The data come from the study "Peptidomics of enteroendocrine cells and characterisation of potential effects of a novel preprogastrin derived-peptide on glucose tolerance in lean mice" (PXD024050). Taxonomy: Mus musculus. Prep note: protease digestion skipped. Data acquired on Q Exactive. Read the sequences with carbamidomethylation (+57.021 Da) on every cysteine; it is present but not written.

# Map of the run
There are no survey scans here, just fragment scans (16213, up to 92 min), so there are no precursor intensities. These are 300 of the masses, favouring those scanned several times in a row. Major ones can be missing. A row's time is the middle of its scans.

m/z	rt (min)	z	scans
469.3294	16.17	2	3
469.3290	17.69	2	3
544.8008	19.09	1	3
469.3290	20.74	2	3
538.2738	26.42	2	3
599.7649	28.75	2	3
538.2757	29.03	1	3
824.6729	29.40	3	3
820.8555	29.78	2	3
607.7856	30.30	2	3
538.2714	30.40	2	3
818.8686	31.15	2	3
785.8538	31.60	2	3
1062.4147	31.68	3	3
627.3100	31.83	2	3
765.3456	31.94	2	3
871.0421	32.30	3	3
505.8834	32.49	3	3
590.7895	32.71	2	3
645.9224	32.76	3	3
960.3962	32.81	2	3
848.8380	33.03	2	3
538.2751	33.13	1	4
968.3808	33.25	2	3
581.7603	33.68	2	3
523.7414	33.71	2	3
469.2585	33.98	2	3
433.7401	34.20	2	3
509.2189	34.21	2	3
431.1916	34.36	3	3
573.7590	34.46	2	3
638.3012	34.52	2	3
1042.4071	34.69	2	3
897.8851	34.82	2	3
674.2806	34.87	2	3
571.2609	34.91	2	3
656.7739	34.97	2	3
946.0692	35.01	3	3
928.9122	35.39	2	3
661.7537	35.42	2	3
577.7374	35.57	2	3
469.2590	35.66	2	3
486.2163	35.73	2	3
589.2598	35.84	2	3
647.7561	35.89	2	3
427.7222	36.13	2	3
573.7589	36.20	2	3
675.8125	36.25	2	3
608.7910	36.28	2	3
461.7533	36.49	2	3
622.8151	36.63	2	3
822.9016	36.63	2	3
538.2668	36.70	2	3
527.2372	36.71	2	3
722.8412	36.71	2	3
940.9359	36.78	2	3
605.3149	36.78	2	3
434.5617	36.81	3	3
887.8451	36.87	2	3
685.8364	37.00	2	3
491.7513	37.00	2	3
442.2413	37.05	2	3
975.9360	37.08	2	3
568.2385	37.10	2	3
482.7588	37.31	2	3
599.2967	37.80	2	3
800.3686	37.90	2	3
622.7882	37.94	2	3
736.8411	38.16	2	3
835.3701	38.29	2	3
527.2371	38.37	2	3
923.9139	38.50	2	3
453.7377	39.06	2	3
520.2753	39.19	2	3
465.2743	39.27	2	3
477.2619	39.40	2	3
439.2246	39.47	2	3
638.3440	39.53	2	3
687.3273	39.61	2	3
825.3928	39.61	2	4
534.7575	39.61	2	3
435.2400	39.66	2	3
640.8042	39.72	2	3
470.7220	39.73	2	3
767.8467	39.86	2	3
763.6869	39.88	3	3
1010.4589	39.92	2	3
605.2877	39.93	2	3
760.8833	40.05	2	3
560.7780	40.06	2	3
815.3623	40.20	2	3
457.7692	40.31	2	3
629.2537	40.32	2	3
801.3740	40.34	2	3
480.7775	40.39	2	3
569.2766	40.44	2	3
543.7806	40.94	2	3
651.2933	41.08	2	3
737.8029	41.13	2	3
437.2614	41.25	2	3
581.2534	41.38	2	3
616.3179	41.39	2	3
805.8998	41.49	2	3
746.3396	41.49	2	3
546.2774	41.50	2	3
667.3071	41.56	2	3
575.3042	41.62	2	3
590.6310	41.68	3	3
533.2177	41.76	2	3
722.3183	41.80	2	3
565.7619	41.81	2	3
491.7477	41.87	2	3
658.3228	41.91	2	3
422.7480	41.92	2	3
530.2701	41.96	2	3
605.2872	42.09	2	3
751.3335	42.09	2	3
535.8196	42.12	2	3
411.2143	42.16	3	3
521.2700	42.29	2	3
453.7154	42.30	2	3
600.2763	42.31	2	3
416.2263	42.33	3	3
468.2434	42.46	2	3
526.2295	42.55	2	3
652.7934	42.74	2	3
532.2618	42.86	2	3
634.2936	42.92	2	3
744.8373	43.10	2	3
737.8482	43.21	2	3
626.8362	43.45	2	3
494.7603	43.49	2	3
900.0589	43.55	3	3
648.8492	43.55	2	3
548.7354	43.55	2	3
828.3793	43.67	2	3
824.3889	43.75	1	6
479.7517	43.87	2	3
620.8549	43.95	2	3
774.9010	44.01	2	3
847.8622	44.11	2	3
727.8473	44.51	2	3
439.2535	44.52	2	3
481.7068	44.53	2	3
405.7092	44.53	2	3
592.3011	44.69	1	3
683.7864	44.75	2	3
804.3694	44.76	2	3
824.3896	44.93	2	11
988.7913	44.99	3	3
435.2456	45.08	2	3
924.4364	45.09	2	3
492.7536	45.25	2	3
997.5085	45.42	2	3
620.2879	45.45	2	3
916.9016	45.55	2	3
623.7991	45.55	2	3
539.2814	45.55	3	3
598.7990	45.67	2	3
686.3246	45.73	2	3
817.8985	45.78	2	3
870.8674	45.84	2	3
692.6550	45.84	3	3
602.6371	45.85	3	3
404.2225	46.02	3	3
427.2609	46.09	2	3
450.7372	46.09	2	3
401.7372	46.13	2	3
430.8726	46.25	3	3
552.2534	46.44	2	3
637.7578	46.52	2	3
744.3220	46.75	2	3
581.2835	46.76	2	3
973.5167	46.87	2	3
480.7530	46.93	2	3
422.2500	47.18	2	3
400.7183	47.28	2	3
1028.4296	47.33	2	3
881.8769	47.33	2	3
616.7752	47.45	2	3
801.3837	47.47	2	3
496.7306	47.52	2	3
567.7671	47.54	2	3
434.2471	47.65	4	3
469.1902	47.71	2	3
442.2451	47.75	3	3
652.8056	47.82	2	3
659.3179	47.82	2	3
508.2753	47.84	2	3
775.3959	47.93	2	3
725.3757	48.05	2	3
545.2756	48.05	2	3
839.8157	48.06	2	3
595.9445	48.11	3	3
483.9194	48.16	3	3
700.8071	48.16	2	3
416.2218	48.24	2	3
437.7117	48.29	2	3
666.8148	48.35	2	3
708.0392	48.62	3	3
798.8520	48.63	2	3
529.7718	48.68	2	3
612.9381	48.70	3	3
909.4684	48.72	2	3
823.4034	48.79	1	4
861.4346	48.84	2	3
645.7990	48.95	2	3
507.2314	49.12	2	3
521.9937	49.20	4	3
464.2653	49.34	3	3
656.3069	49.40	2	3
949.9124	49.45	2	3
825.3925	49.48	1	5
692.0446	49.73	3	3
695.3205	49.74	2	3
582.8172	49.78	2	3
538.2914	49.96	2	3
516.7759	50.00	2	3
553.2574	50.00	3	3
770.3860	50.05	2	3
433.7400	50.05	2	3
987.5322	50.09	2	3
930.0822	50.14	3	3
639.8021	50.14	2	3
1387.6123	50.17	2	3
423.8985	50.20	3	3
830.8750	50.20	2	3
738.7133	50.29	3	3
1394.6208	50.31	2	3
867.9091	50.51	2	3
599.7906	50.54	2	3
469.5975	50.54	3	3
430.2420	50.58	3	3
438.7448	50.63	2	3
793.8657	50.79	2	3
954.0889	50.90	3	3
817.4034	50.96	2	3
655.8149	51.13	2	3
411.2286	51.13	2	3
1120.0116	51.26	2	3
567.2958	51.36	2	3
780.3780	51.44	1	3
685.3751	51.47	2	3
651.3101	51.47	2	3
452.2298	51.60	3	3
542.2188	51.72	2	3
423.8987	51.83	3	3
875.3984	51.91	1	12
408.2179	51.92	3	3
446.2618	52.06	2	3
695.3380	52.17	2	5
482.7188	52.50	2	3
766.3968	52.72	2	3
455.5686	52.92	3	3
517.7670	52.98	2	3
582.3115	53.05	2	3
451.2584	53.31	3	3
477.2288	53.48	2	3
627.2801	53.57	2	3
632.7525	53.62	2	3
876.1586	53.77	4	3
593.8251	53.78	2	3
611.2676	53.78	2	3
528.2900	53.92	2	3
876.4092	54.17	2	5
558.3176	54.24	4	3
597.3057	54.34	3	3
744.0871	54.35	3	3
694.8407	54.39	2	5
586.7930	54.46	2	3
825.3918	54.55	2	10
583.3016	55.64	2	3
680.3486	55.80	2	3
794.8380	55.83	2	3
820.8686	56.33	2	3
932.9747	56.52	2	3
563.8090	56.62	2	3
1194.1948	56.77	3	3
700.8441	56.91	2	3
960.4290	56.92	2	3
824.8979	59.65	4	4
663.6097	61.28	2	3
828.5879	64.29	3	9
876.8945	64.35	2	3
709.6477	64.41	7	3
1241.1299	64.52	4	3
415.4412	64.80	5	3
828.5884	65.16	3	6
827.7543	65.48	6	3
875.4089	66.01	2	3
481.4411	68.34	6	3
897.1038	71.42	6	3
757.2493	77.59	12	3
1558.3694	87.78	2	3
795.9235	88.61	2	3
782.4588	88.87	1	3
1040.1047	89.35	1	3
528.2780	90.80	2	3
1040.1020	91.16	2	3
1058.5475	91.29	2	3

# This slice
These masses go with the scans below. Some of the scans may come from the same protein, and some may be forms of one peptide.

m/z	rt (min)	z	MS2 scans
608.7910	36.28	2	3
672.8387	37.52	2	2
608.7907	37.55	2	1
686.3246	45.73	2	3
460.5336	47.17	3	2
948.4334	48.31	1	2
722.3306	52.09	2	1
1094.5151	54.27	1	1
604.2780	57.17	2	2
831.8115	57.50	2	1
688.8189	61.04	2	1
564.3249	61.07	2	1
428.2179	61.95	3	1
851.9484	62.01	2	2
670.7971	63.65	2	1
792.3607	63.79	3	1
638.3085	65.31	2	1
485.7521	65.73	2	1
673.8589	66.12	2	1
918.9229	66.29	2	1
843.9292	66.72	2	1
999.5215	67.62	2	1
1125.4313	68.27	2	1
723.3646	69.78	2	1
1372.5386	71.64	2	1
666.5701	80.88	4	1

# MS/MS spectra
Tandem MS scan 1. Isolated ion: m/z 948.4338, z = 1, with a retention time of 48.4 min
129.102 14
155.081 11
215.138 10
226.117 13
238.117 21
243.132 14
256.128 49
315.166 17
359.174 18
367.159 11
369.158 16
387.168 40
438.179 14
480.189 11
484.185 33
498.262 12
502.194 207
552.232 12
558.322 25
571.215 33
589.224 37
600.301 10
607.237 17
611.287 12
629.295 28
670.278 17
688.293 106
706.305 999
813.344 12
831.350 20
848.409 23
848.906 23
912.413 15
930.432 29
Suggested sequence: LEPGTMDSV (0.95)
Protein: Tubulin beta-4B chain (Tubb4b, P68372) (or a close relative)
Ions assigned:
155.081: int PG
215.138: a2
238.117: int PGT-H2O
243.132: b2
256.128: int PGT
387.168: int PGTM
498.262: b5
502.194: int PGTMD
552.232: y5
589.224: int PGTMDS
611.287: b6-H2O
629.295: b6
688.293: y7-H2O
706.305: y7
813.344: b8-H2O
831.350: b8
930.432: p-H2O

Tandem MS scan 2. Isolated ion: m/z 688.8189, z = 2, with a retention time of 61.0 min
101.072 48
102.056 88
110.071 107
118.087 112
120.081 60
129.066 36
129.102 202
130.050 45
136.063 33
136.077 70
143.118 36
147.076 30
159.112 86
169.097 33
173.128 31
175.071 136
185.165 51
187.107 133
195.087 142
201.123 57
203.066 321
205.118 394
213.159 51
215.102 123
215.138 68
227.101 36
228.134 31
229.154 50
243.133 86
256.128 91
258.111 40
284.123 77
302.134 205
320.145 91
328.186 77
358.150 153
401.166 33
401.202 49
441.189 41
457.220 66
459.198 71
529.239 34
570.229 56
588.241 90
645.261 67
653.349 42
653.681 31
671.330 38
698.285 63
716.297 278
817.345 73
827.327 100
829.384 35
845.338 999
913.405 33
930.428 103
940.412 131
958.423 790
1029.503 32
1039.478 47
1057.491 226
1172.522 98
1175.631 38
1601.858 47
Suggested sequence: GHYTEGAELVDSV (0.99)
Protein: Tubulin beta-4B chain (Tubb4b, P68372) (or a close relative)
Ions assigned:
101.072: int GA-CO
102.056: imm E
110.071: imm H
118.087: y1
129.066: int GA
136.077: imm Y
175.071: int DS-CO
185.165: int LV-CO
187.107: y2-H2O
195.087: b2
203.066: int DS
205.118: y2
213.159: int LV
215.102: int VD
215.138: int EL-CO
243.133: int EL
302.134: y3-H2O
320.145: y3
328.186: int LVD
358.150: b3
401.202: y4-H2O
441.189: b4-H2O
459.198: b4
570.229: b5-H2O
588.241: b5
645.261: b6
698.285: b7-H2O
716.297: b7
817.345: a8
827.327: b8-H2O
845.338: b8
930.428: a9
940.412: b9-H2O
958.423: b9
1029.503: a10
1039.478: b10-H2O
1057.491: b10
1172.522: b11

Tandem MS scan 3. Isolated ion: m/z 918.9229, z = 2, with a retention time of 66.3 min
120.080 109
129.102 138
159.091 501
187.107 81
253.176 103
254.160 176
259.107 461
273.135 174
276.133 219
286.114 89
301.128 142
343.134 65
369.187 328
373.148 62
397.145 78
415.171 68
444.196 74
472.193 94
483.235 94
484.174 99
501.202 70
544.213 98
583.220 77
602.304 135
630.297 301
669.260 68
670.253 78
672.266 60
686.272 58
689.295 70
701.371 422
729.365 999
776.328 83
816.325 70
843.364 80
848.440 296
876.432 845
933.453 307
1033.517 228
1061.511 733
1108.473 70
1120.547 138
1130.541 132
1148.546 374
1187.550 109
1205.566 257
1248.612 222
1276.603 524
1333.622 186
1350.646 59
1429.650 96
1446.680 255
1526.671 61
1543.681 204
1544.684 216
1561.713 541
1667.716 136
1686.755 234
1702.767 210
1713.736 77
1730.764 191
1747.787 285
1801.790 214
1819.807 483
Suggested sequence: RPDNFVFGQSGAGNNWA (0.99)
Protein: Tubulin beta-4B chain (Tubb4b, P68372) (or a close relative)
Ions assigned:
120.080: imm F
159.091: imm W
254.160: b2
273.135: int NW-CO
276.133: y2
286.114: int GNN
301.128: int NW
369.187: b3
373.148: y3-NH3
415.171: int NNW
472.193: int GNNW
483.235: b4
544.213: y5-NH3
602.304: a5
630.297: b5
672.266: y7-NH3
689.295: y7
701.371: a6
729.365: b6
776.328: y8
848.440: a7
876.432: b7
933.453: b8
1033.517: a9
1061.511: b9
1108.473: y11
1120.547: a10
1130.541: b10-H2O
1148.546: b10
1187.550: b11-H2O
1205.566: b11
1248.612: a12
1276.603: b12
1333.622: b13
1429.650: b14-H2O
1544.684: b15-NH3
1561.713: b15
1730.764: b16-NH3
1747.787: b16

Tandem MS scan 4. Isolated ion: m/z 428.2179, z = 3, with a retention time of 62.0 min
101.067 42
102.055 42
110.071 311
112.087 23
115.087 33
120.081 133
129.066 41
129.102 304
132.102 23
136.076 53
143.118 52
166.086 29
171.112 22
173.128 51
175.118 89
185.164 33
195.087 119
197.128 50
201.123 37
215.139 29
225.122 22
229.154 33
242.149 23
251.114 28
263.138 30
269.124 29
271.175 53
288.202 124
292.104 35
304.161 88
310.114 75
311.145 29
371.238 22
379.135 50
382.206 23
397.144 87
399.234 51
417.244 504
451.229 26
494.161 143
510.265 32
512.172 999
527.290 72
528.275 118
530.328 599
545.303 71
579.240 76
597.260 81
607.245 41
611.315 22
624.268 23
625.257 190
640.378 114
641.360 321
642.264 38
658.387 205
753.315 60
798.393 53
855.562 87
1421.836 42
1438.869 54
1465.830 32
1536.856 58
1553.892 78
Suggested sequence: HGDSDLQLERI (0.99)
Protein: Tubulin beta-4B chain (Tubb4b, P68372) (or a close relative)
Ions assigned:
102.055: imm E
110.071: imm H
112.087: imm R-NH3
132.102: y1
195.087: b2
242.149: int LQ
271.175: y2-NH3
288.202: y2
292.104: b3-H2O
310.114: b3
379.135: b4-H2O
397.144: b4
399.234: y3-H2O
417.244: y3
494.161: b5-H2O
512.172: b5
527.290: int QLER
530.328: y4
597.260: a6
607.245: b6-H2O
625.257: b6
640.378: y5-H2O
641.360: y5-NH3
658.387: y5
753.315: b7

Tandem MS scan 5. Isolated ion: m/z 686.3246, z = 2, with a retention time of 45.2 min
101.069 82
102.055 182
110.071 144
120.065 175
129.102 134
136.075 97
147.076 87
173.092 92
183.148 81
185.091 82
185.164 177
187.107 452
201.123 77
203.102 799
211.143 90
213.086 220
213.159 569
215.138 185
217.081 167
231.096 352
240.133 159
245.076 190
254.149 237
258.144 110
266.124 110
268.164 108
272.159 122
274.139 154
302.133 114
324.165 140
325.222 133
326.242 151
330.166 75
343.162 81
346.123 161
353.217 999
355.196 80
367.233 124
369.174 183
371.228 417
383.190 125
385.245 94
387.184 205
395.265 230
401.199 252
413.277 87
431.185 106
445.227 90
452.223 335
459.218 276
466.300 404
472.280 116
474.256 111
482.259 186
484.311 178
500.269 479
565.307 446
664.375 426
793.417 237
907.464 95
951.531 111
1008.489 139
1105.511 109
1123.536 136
Suggested sequence: SVHQLVENTDET (0.99)
Protein: Tubulin beta-4B chain (Tubb4b, P68372) (or a close relative)
Ions assigned:
101.069: imm Q
102.055: y1-H2O
110.071: imm H
120.065: y1
187.107: b2
231.096: y2-H2O
324.165: b3
343.162: int VEN
346.123: y3-H2O
445.227: b8-H2O²⁺
452.223: b4
565.307: b5
664.375: b6
793.417: b7
907.464: b8
1123.536: b10

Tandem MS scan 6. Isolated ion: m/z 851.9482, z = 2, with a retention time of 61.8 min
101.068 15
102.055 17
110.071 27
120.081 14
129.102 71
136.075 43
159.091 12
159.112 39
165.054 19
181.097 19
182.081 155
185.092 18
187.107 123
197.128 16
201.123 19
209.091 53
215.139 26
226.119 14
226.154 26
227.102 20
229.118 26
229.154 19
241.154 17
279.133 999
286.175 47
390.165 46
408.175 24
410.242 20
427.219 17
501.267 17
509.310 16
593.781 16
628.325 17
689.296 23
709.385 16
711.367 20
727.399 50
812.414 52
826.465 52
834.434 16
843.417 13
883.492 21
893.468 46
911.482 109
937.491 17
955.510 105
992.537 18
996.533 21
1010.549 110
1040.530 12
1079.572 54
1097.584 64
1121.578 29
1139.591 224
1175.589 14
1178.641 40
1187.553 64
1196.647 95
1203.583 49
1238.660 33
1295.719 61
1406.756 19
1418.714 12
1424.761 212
Suggested sequence: SVVPSPKVSDTVVEPY (0.99)
Protein: Tubulin beta-4B chain (Tubb4b, P68372) (or a close relative)
Ions assigned:
102.055: imm E
136.075: imm Y
159.112: a2
182.081: y1
185.092: int PS
187.107: b2
197.128: int VP
201.123: int TV
209.091: int EP-H2O
226.154: int PK
227.102: int EP
229.118: int VE
279.133: y2
286.175: b3
390.165: y3-H2O
408.175: y3
509.310: int PSPKV
628.325: int PKVSDT
996.533: b10
1079.572: b11-H2O
1097.584: b11
1178.641: b12-H2O
1196.647: b12
1295.719: b13
1406.756: b14-H2O
1424.761: b14

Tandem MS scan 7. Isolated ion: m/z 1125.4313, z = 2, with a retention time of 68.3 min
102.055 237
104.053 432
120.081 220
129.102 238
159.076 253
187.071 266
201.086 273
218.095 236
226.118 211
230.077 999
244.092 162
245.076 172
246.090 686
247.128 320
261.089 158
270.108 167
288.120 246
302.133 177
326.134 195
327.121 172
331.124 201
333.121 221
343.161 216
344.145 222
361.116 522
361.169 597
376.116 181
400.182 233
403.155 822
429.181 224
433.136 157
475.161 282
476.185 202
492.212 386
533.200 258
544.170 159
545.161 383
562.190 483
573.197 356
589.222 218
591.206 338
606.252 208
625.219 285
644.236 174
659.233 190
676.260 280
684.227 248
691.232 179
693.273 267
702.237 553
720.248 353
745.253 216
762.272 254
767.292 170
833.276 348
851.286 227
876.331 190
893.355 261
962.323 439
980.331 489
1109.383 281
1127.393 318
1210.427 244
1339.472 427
Suggested sequence: TGEGMDEMEFTEAESNMNDL (0.99)
Protein: Tubulin beta-4B chain (Tubb4b, P68372) (or a close relative)
Ions assigned:
102.055: imm E
104.053: imm M
120.081: imm F
159.076: b2
187.071: int GE
201.086: int EA
218.095: int NM-CO
230.077: int ND
244.092: int GEG
245.076: int DE
246.090: int NM
247.128: y2
261.089: int EM
270.108: b3-H2O
288.120: b3
302.133: int TEA
331.124: int ESN
333.121: int SNM
343.161: y3-H2O
344.145: y3-NH3
361.116: int MND
361.169: y3
376.116: int MDE
433.136: int EGMD
475.161: int NMND
476.185: b5
492.212: y4
573.197: b6-H2O
589.222: y5-NH3
591.206: b6
606.252: y5
676.260: y6-NH3
702.237: b7-H2O
720.248: b7
833.276: b8-H2O
851.286: b8
876.331: y8-NH3
893.355: y8
962.323: b9-H2O
980.331: b9
1109.383: b10-H2O
1127.393: b10
1210.427: b11-H2O
1339.472: b12-H2O

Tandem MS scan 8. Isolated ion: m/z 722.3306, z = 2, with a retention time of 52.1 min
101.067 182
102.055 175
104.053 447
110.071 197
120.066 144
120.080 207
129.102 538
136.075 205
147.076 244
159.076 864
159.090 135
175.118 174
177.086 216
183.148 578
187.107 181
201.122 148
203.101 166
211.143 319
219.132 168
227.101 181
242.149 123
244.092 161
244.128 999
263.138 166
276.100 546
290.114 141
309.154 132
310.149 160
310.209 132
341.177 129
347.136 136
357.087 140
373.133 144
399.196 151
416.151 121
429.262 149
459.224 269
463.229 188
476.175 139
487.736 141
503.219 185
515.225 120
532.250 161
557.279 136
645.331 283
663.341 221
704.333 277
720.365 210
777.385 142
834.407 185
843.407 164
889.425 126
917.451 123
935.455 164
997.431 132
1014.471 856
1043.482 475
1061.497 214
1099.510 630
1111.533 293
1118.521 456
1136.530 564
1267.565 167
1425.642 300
Suggested sequence: (pyro)-QLTHSLGGGTGSGMGT (0.99)
Protein: Tubulin beta-4B chain (Tubb4b, P68372) (or a close relative)
Ions assigned:
102.055: y1-H2O
104.053: imm M
110.071: imm H
120.066: y1
159.076: y2-H2O
177.086: y2
276.100: int SGM
290.114: y3-H2O
347.136: y4-H2O
459.224: b10-H2O²⁺
463.229: b4
487.736: b11-H2O²⁺
532.250: b5-H2O
645.331: b6-H2O
663.341: b6
720.365: b7
777.385: b8
834.407: b9
917.451: b10-H2O
935.455: b10
1061.497: b12-H2O
1118.521: b13-H2O
1136.530: b13
1267.565: b14

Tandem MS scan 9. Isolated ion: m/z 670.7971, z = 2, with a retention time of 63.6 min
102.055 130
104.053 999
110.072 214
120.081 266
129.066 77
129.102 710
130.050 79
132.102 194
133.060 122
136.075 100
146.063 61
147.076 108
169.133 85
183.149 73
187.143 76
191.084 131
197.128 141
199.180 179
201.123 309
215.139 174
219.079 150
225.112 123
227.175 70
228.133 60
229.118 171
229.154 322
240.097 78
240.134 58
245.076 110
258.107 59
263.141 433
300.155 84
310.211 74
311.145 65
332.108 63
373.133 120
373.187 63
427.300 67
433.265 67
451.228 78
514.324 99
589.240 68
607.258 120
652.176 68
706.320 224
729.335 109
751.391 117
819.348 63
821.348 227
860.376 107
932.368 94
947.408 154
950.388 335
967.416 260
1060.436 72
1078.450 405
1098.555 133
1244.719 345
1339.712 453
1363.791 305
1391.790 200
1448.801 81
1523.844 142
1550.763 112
Suggested sequence: MSMKEVDEQML (0.99)
Protein: Tubulin beta-4B chain (Tubb4b, P68372) (or a close relative)
Ions assigned:
102.055: imm E
104.053: imm M
132.102: y1
191.084: a2
219.079: b2
263.141: y2
332.108: b3-H2O
373.133: int DEQ
373.187: y3-H2O
589.240: b5-H2O
607.258: b5
706.320: b6
821.348: b7
932.368: b8-H2O
950.388: b8
1060.436: b9-H2O
1078.450: b9

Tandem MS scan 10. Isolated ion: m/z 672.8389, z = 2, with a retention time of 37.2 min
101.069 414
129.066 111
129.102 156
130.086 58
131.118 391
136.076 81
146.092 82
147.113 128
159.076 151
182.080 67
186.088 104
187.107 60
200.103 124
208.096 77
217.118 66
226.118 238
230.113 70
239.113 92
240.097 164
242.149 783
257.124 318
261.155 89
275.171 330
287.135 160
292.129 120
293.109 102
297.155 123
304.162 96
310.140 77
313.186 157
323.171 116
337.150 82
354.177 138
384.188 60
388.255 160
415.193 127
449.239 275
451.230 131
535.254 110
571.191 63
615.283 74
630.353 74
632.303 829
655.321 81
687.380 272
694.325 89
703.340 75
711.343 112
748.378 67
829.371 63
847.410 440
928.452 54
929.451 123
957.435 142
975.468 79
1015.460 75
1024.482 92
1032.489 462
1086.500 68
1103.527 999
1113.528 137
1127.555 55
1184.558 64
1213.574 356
Suggested sequence: IQAGQCGNQIGAK (0.50); else LQAGQCGNQIGAK (0.50)
Leucine and isoleucine cannot be told apart here.
Protein: Tubulin beta-4B chain (Tubb4b, P68372) (or a close relative)
Ions assigned under the best match:
101.069: imm Q
129.102: y1-H2O
130.086: y1-NH3
147.113: y1
242.149: b2
257.124: int QAG
275.171: y3
313.186: b3
388.255: y4
630.353: y6
687.380: y7
829.371: b8
847.410: y8
975.468: y9
1015.460: y10-NH3
1032.489: y10
1086.500: y11-NH3
1103.527: y11
Looks chimeric with: SAQQPQAPPQQY, 2+, precursor 671.82. Ions: b2 159.076, y1 182.080, b3 287.135, y2 310.140, b4 415.193, y4 535.254, y5 632.303, y6 703.340, b7 711.343, y8 928.452

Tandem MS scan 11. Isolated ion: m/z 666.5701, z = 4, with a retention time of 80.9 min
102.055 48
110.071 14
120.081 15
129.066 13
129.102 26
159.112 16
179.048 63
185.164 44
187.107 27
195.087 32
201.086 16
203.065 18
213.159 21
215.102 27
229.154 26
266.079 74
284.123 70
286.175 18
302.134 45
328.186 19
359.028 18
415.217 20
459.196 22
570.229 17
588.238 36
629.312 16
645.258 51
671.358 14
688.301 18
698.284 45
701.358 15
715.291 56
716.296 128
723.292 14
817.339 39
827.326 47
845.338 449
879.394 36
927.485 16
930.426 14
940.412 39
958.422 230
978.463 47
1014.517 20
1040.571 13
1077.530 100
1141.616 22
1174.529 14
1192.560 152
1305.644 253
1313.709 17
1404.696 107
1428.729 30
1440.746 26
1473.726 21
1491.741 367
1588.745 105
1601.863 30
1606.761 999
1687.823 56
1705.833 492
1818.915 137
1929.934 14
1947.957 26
Against scan 2, this peptide measures about 1286.63 Da heavier. Recurring here: that scan's b2, b4, b5, b6, b7, b8 and b9. Shifted by that mass: that scan's y1 to 1404.696 (y12 here), y2 to 1491.741 (y13 here), y3 to 1606.761 (y14 here).
Suggested sequence: GHYTEGAELVDSVLDVVRKEAESC (0.95)
Protein: Tubulin beta-4B chain (Tubb4b, P68372) (or a close relative)
Ions assigned:
102.055: imm E
110.071: imm H
129.066: int GA
159.112: int SV-CO
179.048: y1
185.164: int LV-CO
187.107: int SV
195.087: b2
201.086: int AE
203.065: int DS
213.159: int LV
215.102: int VD
266.079: y2
284.123: int VDS-H2O
302.134: int VDS
328.186: int LVD
415.217: int LVDS
459.196: b4
570.229: b5-H2O
588.238: b5
645.258: b6
688.301: a7
698.284: b7-H2O
716.296: b7
723.292: y6
817.339: a8
827.326: b8-H2O
845.338: b8
879.394: y7
930.426: a9
940.412: b9-H2O
958.422: b9
978.463: y8
1077.530: y9
1192.560: y10
1305.644: y11
1404.696: y12
1473.726: y13-H2O
1491.741: y13
1588.745: y14-H2O
1606.761: y14
1687.823: y15-H2O
1705.833: y15
1818.915: y16
1929.934: y17-H2O
1947.957: y17

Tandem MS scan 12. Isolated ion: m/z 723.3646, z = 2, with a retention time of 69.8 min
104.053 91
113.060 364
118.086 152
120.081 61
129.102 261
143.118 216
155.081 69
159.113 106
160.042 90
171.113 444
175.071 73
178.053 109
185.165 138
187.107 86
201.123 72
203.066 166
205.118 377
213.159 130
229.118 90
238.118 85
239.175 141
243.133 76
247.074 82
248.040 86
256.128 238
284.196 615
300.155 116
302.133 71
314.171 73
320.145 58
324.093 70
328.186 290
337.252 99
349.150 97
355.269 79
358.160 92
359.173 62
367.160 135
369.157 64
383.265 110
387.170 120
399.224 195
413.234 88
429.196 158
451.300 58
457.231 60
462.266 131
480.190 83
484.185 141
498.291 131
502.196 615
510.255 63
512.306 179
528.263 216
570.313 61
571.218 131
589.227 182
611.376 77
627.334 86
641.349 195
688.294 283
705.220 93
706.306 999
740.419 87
Suggested sequence: AVLVDLEPGTMDSV (0.99)
Protein: Tubulin beta-4B chain (Tubb4b, P68372) (or a close relative)
Ions assigned:
104.053: imm M
118.086: y1
143.118: a2
171.113: b2
187.107: y2-H2O
205.118: y2
238.118: int PGT-H2O
256.128: int PGT
284.196: b3
302.133: y3-H2O
320.145: y3
328.186: int LVD
355.269: a4
358.160: int DLE
383.265: b4
387.170: int PGTM
457.231: int VDLE
498.291: b5
502.196: int PGTMD
589.227: int PGTMDS
611.376: b6
688.294: y7-H2O
706.306: y7
740.419: b7

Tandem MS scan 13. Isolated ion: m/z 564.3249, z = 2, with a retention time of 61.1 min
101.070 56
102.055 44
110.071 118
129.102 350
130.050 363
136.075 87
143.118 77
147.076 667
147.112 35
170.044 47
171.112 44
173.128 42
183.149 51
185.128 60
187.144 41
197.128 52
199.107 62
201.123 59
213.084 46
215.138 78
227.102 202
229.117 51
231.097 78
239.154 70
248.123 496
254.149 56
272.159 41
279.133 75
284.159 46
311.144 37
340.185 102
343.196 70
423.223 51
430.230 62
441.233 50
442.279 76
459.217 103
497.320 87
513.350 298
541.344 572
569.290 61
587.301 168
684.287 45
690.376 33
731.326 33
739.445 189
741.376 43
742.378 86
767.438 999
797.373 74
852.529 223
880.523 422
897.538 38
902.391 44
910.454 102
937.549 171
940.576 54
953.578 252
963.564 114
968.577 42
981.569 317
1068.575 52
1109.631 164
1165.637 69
Suggested sequence: RALTVPELTQ (0.95)
Protein: Tubulin beta-4B chain (Tubb4b, P68372) (or a close relative)
Ions assigned:
101.070: imm Q
102.055: imm E
130.050: y1-NH3
147.076: y1
173.128: int TV-CO
185.128: int AL
187.144: int LT-CO
197.128: int VP
199.107: int PE-CO
201.123: int TV
215.138: int LT
227.102: int PE
231.097: y2-NH3
248.123: y2
340.185: int PEL
343.196: y3-H2O
441.233: int PELT
442.279: b4
513.350: a5
541.344: b5
569.290: y5-H2O
587.301: y5
739.445: a7
767.438: b7
852.529: a8
880.523: b8
953.578: a9
963.564: b9-H2O
981.569: b9

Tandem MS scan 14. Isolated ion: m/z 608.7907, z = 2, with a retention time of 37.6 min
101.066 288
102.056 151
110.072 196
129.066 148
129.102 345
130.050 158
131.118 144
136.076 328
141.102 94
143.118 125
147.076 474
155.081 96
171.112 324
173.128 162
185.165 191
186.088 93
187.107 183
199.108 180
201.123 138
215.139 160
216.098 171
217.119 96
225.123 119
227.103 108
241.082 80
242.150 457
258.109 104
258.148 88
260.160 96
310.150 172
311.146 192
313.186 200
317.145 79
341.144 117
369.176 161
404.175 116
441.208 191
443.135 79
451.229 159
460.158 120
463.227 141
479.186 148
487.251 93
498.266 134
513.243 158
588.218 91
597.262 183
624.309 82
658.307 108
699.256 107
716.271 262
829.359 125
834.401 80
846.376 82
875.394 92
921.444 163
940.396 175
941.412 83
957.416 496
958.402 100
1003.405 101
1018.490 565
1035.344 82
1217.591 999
Suggested sequence: IQAGQCGNQIGA (0.50); else LQAGQCGNQIGA (0.50)
Leucine and isoleucine cannot be told apart here.
Protein: Tubulin beta-4B chain (Tubb4b, P68372) (or a close relative)
Ions assigned under the best match:
129.066: y2-H2O
147.076: y2
225.123: b2-NH3
242.150: b2
260.160: y3
313.186: b3
460.158: int QCGN
498.266: b5
829.359: b8
940.396: b9-NH3
957.416: b9
958.402: y10-NH3

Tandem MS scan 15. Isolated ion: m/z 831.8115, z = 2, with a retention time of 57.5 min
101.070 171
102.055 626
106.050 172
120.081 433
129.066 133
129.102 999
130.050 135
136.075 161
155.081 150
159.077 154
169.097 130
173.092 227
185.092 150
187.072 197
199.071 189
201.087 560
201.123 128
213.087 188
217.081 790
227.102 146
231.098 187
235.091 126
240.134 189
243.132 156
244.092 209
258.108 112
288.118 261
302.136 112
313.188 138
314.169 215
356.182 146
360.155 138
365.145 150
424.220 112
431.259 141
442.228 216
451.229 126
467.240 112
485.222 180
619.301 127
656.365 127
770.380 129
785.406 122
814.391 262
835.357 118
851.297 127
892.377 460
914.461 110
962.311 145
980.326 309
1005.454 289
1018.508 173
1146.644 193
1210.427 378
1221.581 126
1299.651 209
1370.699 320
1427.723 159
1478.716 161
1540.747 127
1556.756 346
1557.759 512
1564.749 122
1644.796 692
Compared with scan 7, the neutral mass is about 587.24 Da lighter. The peaks in common include scan 7's b2, b3, b8 and b9.
Suggested sequence: TGEGMDEMEFTEAES (0.90)
Protein: Tubulin beta-4B chain (Tubb4b, P68372) (or a close relative)
Ions assigned:
102.055: imm E
106.050: y1
120.081: imm F
159.077: b2
217.081: y2-H2O
235.091: y2
288.118: b3
851.297: b8
962.311: b9-H2O
980.326: b9
1210.427: b11-H2O

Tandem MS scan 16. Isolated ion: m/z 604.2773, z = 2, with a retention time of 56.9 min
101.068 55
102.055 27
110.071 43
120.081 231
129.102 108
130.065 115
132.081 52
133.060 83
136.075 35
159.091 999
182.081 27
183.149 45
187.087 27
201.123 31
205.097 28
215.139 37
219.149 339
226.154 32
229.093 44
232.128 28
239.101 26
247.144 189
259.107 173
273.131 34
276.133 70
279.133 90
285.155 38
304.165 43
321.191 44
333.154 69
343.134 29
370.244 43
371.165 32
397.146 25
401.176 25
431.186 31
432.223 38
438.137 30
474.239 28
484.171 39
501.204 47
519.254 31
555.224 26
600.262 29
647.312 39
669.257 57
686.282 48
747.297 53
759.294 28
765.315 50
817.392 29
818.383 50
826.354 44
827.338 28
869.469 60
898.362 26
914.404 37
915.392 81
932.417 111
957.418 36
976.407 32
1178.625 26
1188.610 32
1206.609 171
Against scan 3, this peptide measures about 629.29 Da lighter. Shared peaks include scan 3's y2. Moved by the same mass: scan 3's b7 to 247.144 (b2 here), b8 to 304.165 (b3 here), b9 to 432.223 (b4 here), b10 to 519.254 (b5 here), b12 to 647.312 (b7 here).
Suggested sequence: VFGQSGAGNNWA (0.99)
Protein: Tubulin beta-4B chain (Tubb4b, P68372) (or a close relative)
Ions assigned:
120.081: imm F
159.091: imm W
205.097: int FG
219.149: a2
229.093: int NN
247.144: b2
276.133: y2
304.165: b3
333.154: int FGQ
432.223: b4
519.254: b5
647.312: b7
818.383: b9
914.404: b10-H2O
915.392: b10-NH3
932.417: b10

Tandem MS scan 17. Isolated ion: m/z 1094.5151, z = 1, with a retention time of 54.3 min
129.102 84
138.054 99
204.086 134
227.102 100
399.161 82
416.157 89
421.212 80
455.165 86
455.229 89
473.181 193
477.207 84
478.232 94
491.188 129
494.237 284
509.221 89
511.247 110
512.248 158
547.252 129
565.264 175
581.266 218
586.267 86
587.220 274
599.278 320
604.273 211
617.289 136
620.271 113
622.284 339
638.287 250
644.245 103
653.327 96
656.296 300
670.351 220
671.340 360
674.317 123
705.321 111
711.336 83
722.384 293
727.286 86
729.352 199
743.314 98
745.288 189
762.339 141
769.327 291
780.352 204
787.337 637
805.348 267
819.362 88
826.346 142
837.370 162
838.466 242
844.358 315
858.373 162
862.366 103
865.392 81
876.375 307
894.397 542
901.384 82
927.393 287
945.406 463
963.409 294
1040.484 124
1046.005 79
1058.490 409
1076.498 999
Suggested sequence: SLGGGTGSGMGTL (0.99)
Protein: Tubulin beta-4B chain (Tubb4b, P68372) (or a close relative)
Ions assigned:
421.212: y4
455.229: b6-H2O
478.232: y5
512.248: b7-H2O
547.252: y6-H2O
565.264: y6
599.278: b8-H2O
604.273: y7-H2O
617.289: b8
622.284: y7
656.296: b9-H2O
674.317: b9
705.321: y8-H2O
762.339: y9-H2O
780.352: y9
787.337: b10-H2O
805.348: b10
819.362: y10-H2O
837.370: y10
844.358: b11-H2O
862.366: b11
876.375: y11-H2O
894.397: y11
945.406: b12-H2O
963.409: b12
1076.498: p-H2O

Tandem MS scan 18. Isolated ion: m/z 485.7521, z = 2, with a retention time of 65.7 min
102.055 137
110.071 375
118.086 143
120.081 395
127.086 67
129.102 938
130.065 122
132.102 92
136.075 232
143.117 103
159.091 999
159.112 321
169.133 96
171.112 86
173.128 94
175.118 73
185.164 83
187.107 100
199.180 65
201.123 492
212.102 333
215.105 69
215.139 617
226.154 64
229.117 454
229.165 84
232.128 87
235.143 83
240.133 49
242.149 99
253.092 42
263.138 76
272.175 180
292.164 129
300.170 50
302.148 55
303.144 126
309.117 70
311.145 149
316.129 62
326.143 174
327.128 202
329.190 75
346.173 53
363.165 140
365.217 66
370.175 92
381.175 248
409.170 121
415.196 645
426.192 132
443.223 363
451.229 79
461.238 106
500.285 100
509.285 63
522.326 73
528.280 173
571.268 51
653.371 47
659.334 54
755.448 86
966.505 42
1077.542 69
Suggested sequence: VEWIPNNV (0.98)
Protein: Tubulin beta-4B chain (Tubb4b, P68372) (or a close relative)
Ions assigned:
102.055: imm E
118.086: y1
159.091: imm W
201.123: a2
229.117: b2
232.128: y2
326.143: int PNN
346.173: y3
415.196: b3
426.192: y4-NH3
443.223: y4
500.285: a4
528.280: b4

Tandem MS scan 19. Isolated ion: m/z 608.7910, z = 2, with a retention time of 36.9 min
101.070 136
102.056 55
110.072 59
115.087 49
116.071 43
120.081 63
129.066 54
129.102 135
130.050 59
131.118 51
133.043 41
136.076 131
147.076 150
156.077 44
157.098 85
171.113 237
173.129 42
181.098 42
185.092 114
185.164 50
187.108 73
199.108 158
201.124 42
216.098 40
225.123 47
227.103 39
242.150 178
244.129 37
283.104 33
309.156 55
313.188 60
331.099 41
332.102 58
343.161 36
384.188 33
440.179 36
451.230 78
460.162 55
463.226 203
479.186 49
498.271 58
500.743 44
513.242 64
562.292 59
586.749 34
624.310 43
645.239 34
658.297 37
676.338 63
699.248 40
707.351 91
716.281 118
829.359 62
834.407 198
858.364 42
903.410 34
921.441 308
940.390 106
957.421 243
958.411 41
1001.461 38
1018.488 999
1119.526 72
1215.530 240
Suggested sequence: IQAGQCGNQIGA (0.50); else LQAGQCGNQIGA (0.50)
Leucine and isoleucine cannot be told apart here.
Protein: Tubulin beta-4B chain (Tubb4b, P68372) (or a close relative)
Ions assigned under the best match:
101.070: imm Q
129.066: y2-H2O
133.043: imm C(cam)
147.076: y2
225.123: b2-NH3
242.150: b2
313.188: b3
498.271: b5
658.297: b6
829.359: b8
940.390: b9-NH3
957.421: b9
958.411: y10-NH3

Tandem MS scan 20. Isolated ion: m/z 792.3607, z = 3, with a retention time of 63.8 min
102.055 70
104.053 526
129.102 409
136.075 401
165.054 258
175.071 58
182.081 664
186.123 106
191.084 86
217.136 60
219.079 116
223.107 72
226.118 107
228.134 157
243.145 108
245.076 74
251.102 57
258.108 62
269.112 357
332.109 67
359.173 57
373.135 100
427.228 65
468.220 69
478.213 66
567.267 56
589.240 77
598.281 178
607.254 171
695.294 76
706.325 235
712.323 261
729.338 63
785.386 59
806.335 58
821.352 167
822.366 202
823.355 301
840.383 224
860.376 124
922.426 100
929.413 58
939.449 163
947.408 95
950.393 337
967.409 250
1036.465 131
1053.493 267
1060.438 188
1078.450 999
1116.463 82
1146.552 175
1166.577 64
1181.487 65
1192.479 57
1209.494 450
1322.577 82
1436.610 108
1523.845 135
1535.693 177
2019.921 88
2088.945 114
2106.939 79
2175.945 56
Against scan 9, this peptide measures about 1034.48 Da heavier. Shared peaks include scan 9's b2, b5, b6, b7, b8 and b9. Shifted by that mass: that scan's y1 to 1166.577 (y10 here).
Suggested sequence: MSMKEVDEQMLNVQNKNSSY (0.99)
Protein: Tubulin beta-4B chain (Tubb4b, P68372) (or a close relative)
Ions assigned:
102.055: imm E
104.053: imm M
136.075: imm Y
175.071: int SS
182.081: y1
191.084: a2
219.079: b2
228.134: int LN
243.145: int NK
245.076: int DE
251.102: y2-H2O
258.108: int EQ
269.112: y2
332.109: b3-H2O
359.173: int MLN
373.135: int DEQ
478.213: b4
589.240: b5-H2O
598.281: y5
607.254: b5
695.294: y6-NH3
706.325: b6
712.323: y6
821.352: b7
822.366: y7-H2O
823.355: y7-NH3
840.383: y7
922.426: y8-NH3
939.449: y8
950.393: b8
1036.465: y9-NH3
1053.493: y9
1060.438: b9-H2O
1078.450: b9
1166.577: y10
1209.494: b10
1322.577: b11
1436.610: b12
1535.693: b13
2019.921: b17
2088.945: b18-H2O
2106.939: b18

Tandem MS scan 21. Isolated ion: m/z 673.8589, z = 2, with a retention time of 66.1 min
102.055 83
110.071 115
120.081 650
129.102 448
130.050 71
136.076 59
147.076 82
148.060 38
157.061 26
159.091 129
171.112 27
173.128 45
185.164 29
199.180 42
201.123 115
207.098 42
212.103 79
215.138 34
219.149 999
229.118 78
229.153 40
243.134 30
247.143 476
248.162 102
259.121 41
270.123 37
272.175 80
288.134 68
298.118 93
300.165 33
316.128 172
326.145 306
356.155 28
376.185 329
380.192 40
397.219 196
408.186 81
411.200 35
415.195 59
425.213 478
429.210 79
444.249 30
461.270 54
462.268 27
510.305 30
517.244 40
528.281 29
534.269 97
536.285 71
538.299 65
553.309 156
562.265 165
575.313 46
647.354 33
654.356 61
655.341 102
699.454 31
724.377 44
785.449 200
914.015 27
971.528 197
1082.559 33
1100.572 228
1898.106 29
Suggested sequence: FVEWIPNNVKT (0.98)
Protein: Tubulin beta-4B chain (Tubb4b, P68372) (or a close relative)
Ions assigned:
102.055: y1-H2O
120.081: imm F
159.091: imm W
201.123: int VE-CO
212.103: int PN
219.149: a2
229.118: int VE
247.143: b2
248.162: y2
288.134: int EW-CO
298.118: int EW-H2O
316.128: int EW
326.145: int PNN
376.185: b3
411.200: int EWI-H2O
415.195: int VEW
425.213: int PNNV
429.210: int EWI
461.270: y4
528.281: int VEWI
534.269: a4
553.309: int PNNVK
562.265: b4
575.313: y5
654.356: y6-H2O
655.341: y6-NH3
785.449: y7
971.528: y8
1082.559: y9-H2O
1100.572: y9

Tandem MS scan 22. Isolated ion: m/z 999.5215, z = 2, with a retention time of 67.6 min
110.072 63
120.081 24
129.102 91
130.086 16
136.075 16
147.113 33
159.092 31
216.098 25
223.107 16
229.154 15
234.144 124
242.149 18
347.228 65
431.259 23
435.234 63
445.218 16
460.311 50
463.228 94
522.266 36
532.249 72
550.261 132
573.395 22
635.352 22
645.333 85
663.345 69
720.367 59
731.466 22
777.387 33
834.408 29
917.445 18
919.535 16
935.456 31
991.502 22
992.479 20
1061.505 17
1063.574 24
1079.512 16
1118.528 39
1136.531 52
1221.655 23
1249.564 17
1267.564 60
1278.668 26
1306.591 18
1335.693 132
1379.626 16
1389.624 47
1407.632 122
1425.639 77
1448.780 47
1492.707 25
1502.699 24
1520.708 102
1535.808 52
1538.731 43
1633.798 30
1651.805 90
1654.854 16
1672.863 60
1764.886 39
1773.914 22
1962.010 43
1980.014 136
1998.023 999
Against scan 8, this peptide measures about 554.38 Da heavier. Recurring here: scan 8's b4, b6, b7, b8, b9, b10, b13 and b14. Moved by the same mass: that scan's y2 to 731.466 (y7 here).
Suggested sequence: (pyro)-QLTHSLGGGTGSGMGTLLISK (0.99)
Protein: Tubulin beta-4B chain (Tubb4b, P68372) (or a close relative)
Ions assigned:
110.072: imm H
129.102: y1-H2O
130.086: y1-NH3
147.113: y1
216.098: int GGT
234.144: y2
347.228: y3
435.234: a4
445.218: b4-H2O
460.311: y4
463.228: b4
522.266: a5
532.249: b5-H2O
550.261: b5
573.395: y5
635.352: a6
645.333: b6-H2O
663.345: b6
720.367: b7
731.466: y7
777.387: b8
834.408: b9
917.445: b10-H2O
919.535: y9
935.456: b10
992.479: b11
1061.505: b12-H2O
1063.574: y11
1079.512: b12
1118.528: b13-H2O
1136.531: b13
1221.655: y13
1249.564: b14-H2O
1267.564: b14
1278.668: y14
1306.591: b15-H2O
1335.693: y15
1407.632: b16-H2O
1425.639: b16
1448.780: y16
1520.708: b17-H2O
1535.808: y17
1538.731: b17
1633.798: b18-H2O
1651.805: b18
1654.854: y18-H2O
1672.863: y18
1764.886: b19
1773.914: y19
1998.023: p

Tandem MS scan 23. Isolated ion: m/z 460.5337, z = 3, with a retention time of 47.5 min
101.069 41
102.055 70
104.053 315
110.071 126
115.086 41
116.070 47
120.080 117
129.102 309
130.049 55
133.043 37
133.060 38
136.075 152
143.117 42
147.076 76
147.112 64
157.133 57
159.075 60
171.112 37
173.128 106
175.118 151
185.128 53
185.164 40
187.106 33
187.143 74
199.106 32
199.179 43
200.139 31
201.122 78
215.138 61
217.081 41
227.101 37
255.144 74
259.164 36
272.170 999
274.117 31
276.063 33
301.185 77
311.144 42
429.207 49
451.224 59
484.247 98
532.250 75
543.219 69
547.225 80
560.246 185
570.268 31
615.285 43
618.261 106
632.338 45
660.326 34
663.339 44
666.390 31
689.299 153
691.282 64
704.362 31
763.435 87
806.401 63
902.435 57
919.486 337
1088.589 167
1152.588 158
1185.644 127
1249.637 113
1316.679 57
Suggested sequence: DAKNMMAACDPR (0.99)
Protein: Tubulin beta-4B chain (Tubb4b, P68372) (or a close relative)
Ions assigned:
104.053: imm M
133.043: imm C(cam)
159.075: a2
175.118: y1
255.144: y2-NH3
272.170: y2
274.117: y4²⁺
429.207: b4
532.250: a5
543.219: b5-NH3
547.225: y4
560.246: b5
618.261: y5
689.299: y6
691.282: b6

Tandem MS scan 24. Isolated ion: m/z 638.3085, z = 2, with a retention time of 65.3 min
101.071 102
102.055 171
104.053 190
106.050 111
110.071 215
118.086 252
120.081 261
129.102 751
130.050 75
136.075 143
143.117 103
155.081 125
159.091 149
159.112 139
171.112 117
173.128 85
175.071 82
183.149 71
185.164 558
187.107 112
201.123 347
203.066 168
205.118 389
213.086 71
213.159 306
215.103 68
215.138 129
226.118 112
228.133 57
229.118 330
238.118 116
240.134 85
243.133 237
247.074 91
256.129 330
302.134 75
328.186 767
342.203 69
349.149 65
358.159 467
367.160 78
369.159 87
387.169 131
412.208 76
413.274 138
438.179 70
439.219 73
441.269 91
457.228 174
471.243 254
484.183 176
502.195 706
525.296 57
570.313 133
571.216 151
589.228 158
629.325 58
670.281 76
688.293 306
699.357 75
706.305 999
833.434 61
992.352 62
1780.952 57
Compared with scan 12, this peptide measures about 170.11 Da lighter. Recurring here: that scan's y1, y2 and y7. Moved by the same mass: scan 12's b4 to 213.159 (b2 here), b5 to 328.186 (b3 here), b6 to 441.269 (b4 here), b7 to 570.313 (b5 here).
Suggested sequence: LVDLEPGTMDSV (0.99)
Protein: Tubulin beta-4B chain (Tubb4b, P68372) (or a close relative)
Ions assigned:
102.055: imm E
104.053: imm M
118.086: y1
185.164: a2
187.107: y2-H2O
205.118: y2
213.159: b2
238.118: int PGT-H2O
256.129: int PGT
302.134: y3-H2O
328.186: b3
358.159: int DLE
387.169: int PGTM
413.274: a4
441.269: b4
457.228: int VDLE
502.195: int PGTMD
570.313: b5
589.228: int PGTMDS
688.293: y7-H2O
706.305: y7

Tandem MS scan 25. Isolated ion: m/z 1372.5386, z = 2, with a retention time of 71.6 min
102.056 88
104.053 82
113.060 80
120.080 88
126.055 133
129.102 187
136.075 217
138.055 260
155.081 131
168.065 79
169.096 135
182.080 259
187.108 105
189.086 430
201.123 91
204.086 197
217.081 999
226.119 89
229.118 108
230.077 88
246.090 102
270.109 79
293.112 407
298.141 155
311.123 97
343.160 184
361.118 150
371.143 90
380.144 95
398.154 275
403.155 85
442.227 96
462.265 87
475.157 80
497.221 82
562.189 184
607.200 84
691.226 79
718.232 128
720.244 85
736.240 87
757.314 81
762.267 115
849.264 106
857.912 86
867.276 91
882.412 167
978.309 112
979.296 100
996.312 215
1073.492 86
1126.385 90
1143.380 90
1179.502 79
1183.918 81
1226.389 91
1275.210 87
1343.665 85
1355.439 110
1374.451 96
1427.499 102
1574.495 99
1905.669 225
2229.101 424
Suggested sequence: TGEGM(ox)DEMEFTEAESNMNDLVSEY (0.90)
Protein: Tubulin beta-4B chain (Tubb4b, P68372) (or a close relative)
Ions assigned:
102.056: imm E
104.053: imm M
120.080: imm F
136.075: imm Y
182.080: y1
270.109: b3-H2O
293.112: y2-H2O
311.123: y2
343.160: int NDL
361.118: int MND
380.144: y3-H2O
398.154: y3
442.227: int NDLV
475.157: int NMND
497.221: y4
607.200: b6
718.232: b7-H2O
736.240: b7
849.264: b8-H2O
867.276: b8
978.309: b9-H2O
996.312: b9
1143.380: b10
1905.669: b17

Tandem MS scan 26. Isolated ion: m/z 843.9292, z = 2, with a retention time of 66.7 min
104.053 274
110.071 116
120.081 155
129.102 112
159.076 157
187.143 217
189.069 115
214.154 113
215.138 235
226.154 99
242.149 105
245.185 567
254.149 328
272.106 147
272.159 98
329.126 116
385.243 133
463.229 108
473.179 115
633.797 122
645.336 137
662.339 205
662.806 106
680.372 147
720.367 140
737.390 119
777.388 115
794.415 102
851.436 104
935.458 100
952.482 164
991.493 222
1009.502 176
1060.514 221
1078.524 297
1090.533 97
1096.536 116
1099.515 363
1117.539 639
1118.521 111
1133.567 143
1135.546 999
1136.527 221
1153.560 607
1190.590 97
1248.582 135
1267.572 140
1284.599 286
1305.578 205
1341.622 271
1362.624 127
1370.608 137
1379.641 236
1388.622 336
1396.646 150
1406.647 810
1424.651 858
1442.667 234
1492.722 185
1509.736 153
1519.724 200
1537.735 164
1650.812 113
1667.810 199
Suggested sequence: QLTHSLGGGTGSGMGTLL (0.99)
Protein: Tubulin beta-4B chain (Tubb4b, P68372) (or a close relative)
Ions assigned:
104.053: imm M
110.071: imm H
159.076: int GT
187.143: int LT-CO
189.069: int GM
214.154: a2
215.138: int LT
242.149: b2
245.185: y2
254.149: int GTL-H2O
272.159: int GTL
385.243: y4-H2O
463.229: b4-NH3
633.797: b14-H2O²⁺
662.806: b15-NH3²⁺
680.372: b6
720.367: b7-NH3
737.390: b7
777.388: b8-NH3
794.415: b8
851.436: b9
935.458: b10-NH3
952.482: b10
991.493: b11-H2O
1009.502: b11
1078.524: b12-H2O
1096.536: b12
1135.546: b13-H2O
1136.527: b13-NH3
1153.560: b13
1267.572: b14-NH3
1284.599: b14
1341.622: b15
1424.651: b16-H2O
1442.667: b16
1537.735: b17-H2O

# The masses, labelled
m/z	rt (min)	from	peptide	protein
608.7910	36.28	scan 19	IQAGQCGNQIGA (I or L uncertain)	Tubb4b (or a close relative)
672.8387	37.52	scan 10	IQAGQCGNQIGAK (I or L uncertain)	Tubb4b (or a close relative)
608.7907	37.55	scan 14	IQAGQCGNQIGA (I or L uncertain)	Tubb4b (or a close relative)
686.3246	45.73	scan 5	SVHQLVENTDET	Tubb4b (or a close relative)
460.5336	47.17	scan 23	DAKNMMAACDPR	Tubb4b (or a close relative)
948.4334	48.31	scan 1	LEPGTMDSV	Tubb4b (or a close relative)
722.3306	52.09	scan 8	(pyro)-QLTHSLGGGTGSGMGT	Tubb4b (or a close relative)
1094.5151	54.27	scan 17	SLGGGTGSGMGTL	Tubb4b (or a close relative)
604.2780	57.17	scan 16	VFGQSGAGNNWA	Tubb4b (or a close relative)
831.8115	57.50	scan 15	TGEGMDEMEFTEAES	Tubb4b (or a close relative)
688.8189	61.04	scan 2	GHYTEGAELVDSV	Tubb4b (or a close relative)
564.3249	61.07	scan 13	RALTVPELTQ	Tubb4b (or a close relative)
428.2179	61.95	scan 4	HGDSDLQLERI	Tubb4b (or a close relative)
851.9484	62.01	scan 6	SVVPSPKVSDTVVEPY	Tubb4b (or a close relative)
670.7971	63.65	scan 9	MSMKEVDEQML	Tubb4b (or a close relative)
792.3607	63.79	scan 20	MSMKEVDEQMLNVQNKNSSY	Tubb4b (or a close relative)
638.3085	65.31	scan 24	LVDLEPGTMDSV	Tubb4b (or a close relative)
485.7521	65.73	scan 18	VEWIPNNV	Tubb4b (or a close relative)
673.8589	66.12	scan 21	FVEWIPNNVKT	Tubb4b (or a close relative)
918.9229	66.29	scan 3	RPDNFVFGQSGAGNNWA	Tubb4b (or a close relative)
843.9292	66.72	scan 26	QLTHSLGGGTGSGMGTLL	Tubb4b (or a close relative)
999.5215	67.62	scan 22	(pyro)-QLTHSLGGGTGSGMGTLLISK	Tubb4b (or a close relative)
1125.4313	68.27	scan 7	TGEGMDEMEFTEAESNMNDL	Tubb4b (or a close relative)
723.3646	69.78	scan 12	AVLVDLEPGTMDSV	Tubb4b (or a close relative)
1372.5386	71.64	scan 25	TGEGM(ox)DEMEFTEAESNMNDLVSEY	Tubb4b (or a close relative)
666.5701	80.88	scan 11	GHYTEGAELVDSVLDVVRKEAESC	Tubb4b (or a close relative)

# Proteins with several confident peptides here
- Scans 1, 2, 3, 4, 5, 6, 7, 8, 9, 10, 11, 12, 13, 14, 15, 16, 17, 18, 19, 20, 21, 22, 23, 24, 25 and 26: 25 peptides of Tubulin beta-4B chain (Tubb4b, P68372). These scans cover residues 7-19, 37-47, 63-76, 86-102, 104-127, 134-154, 168-183, 188-199, 282-291, 295-306, 321-351 and 399-422 of its 445 residues. Each could also come from a close relative.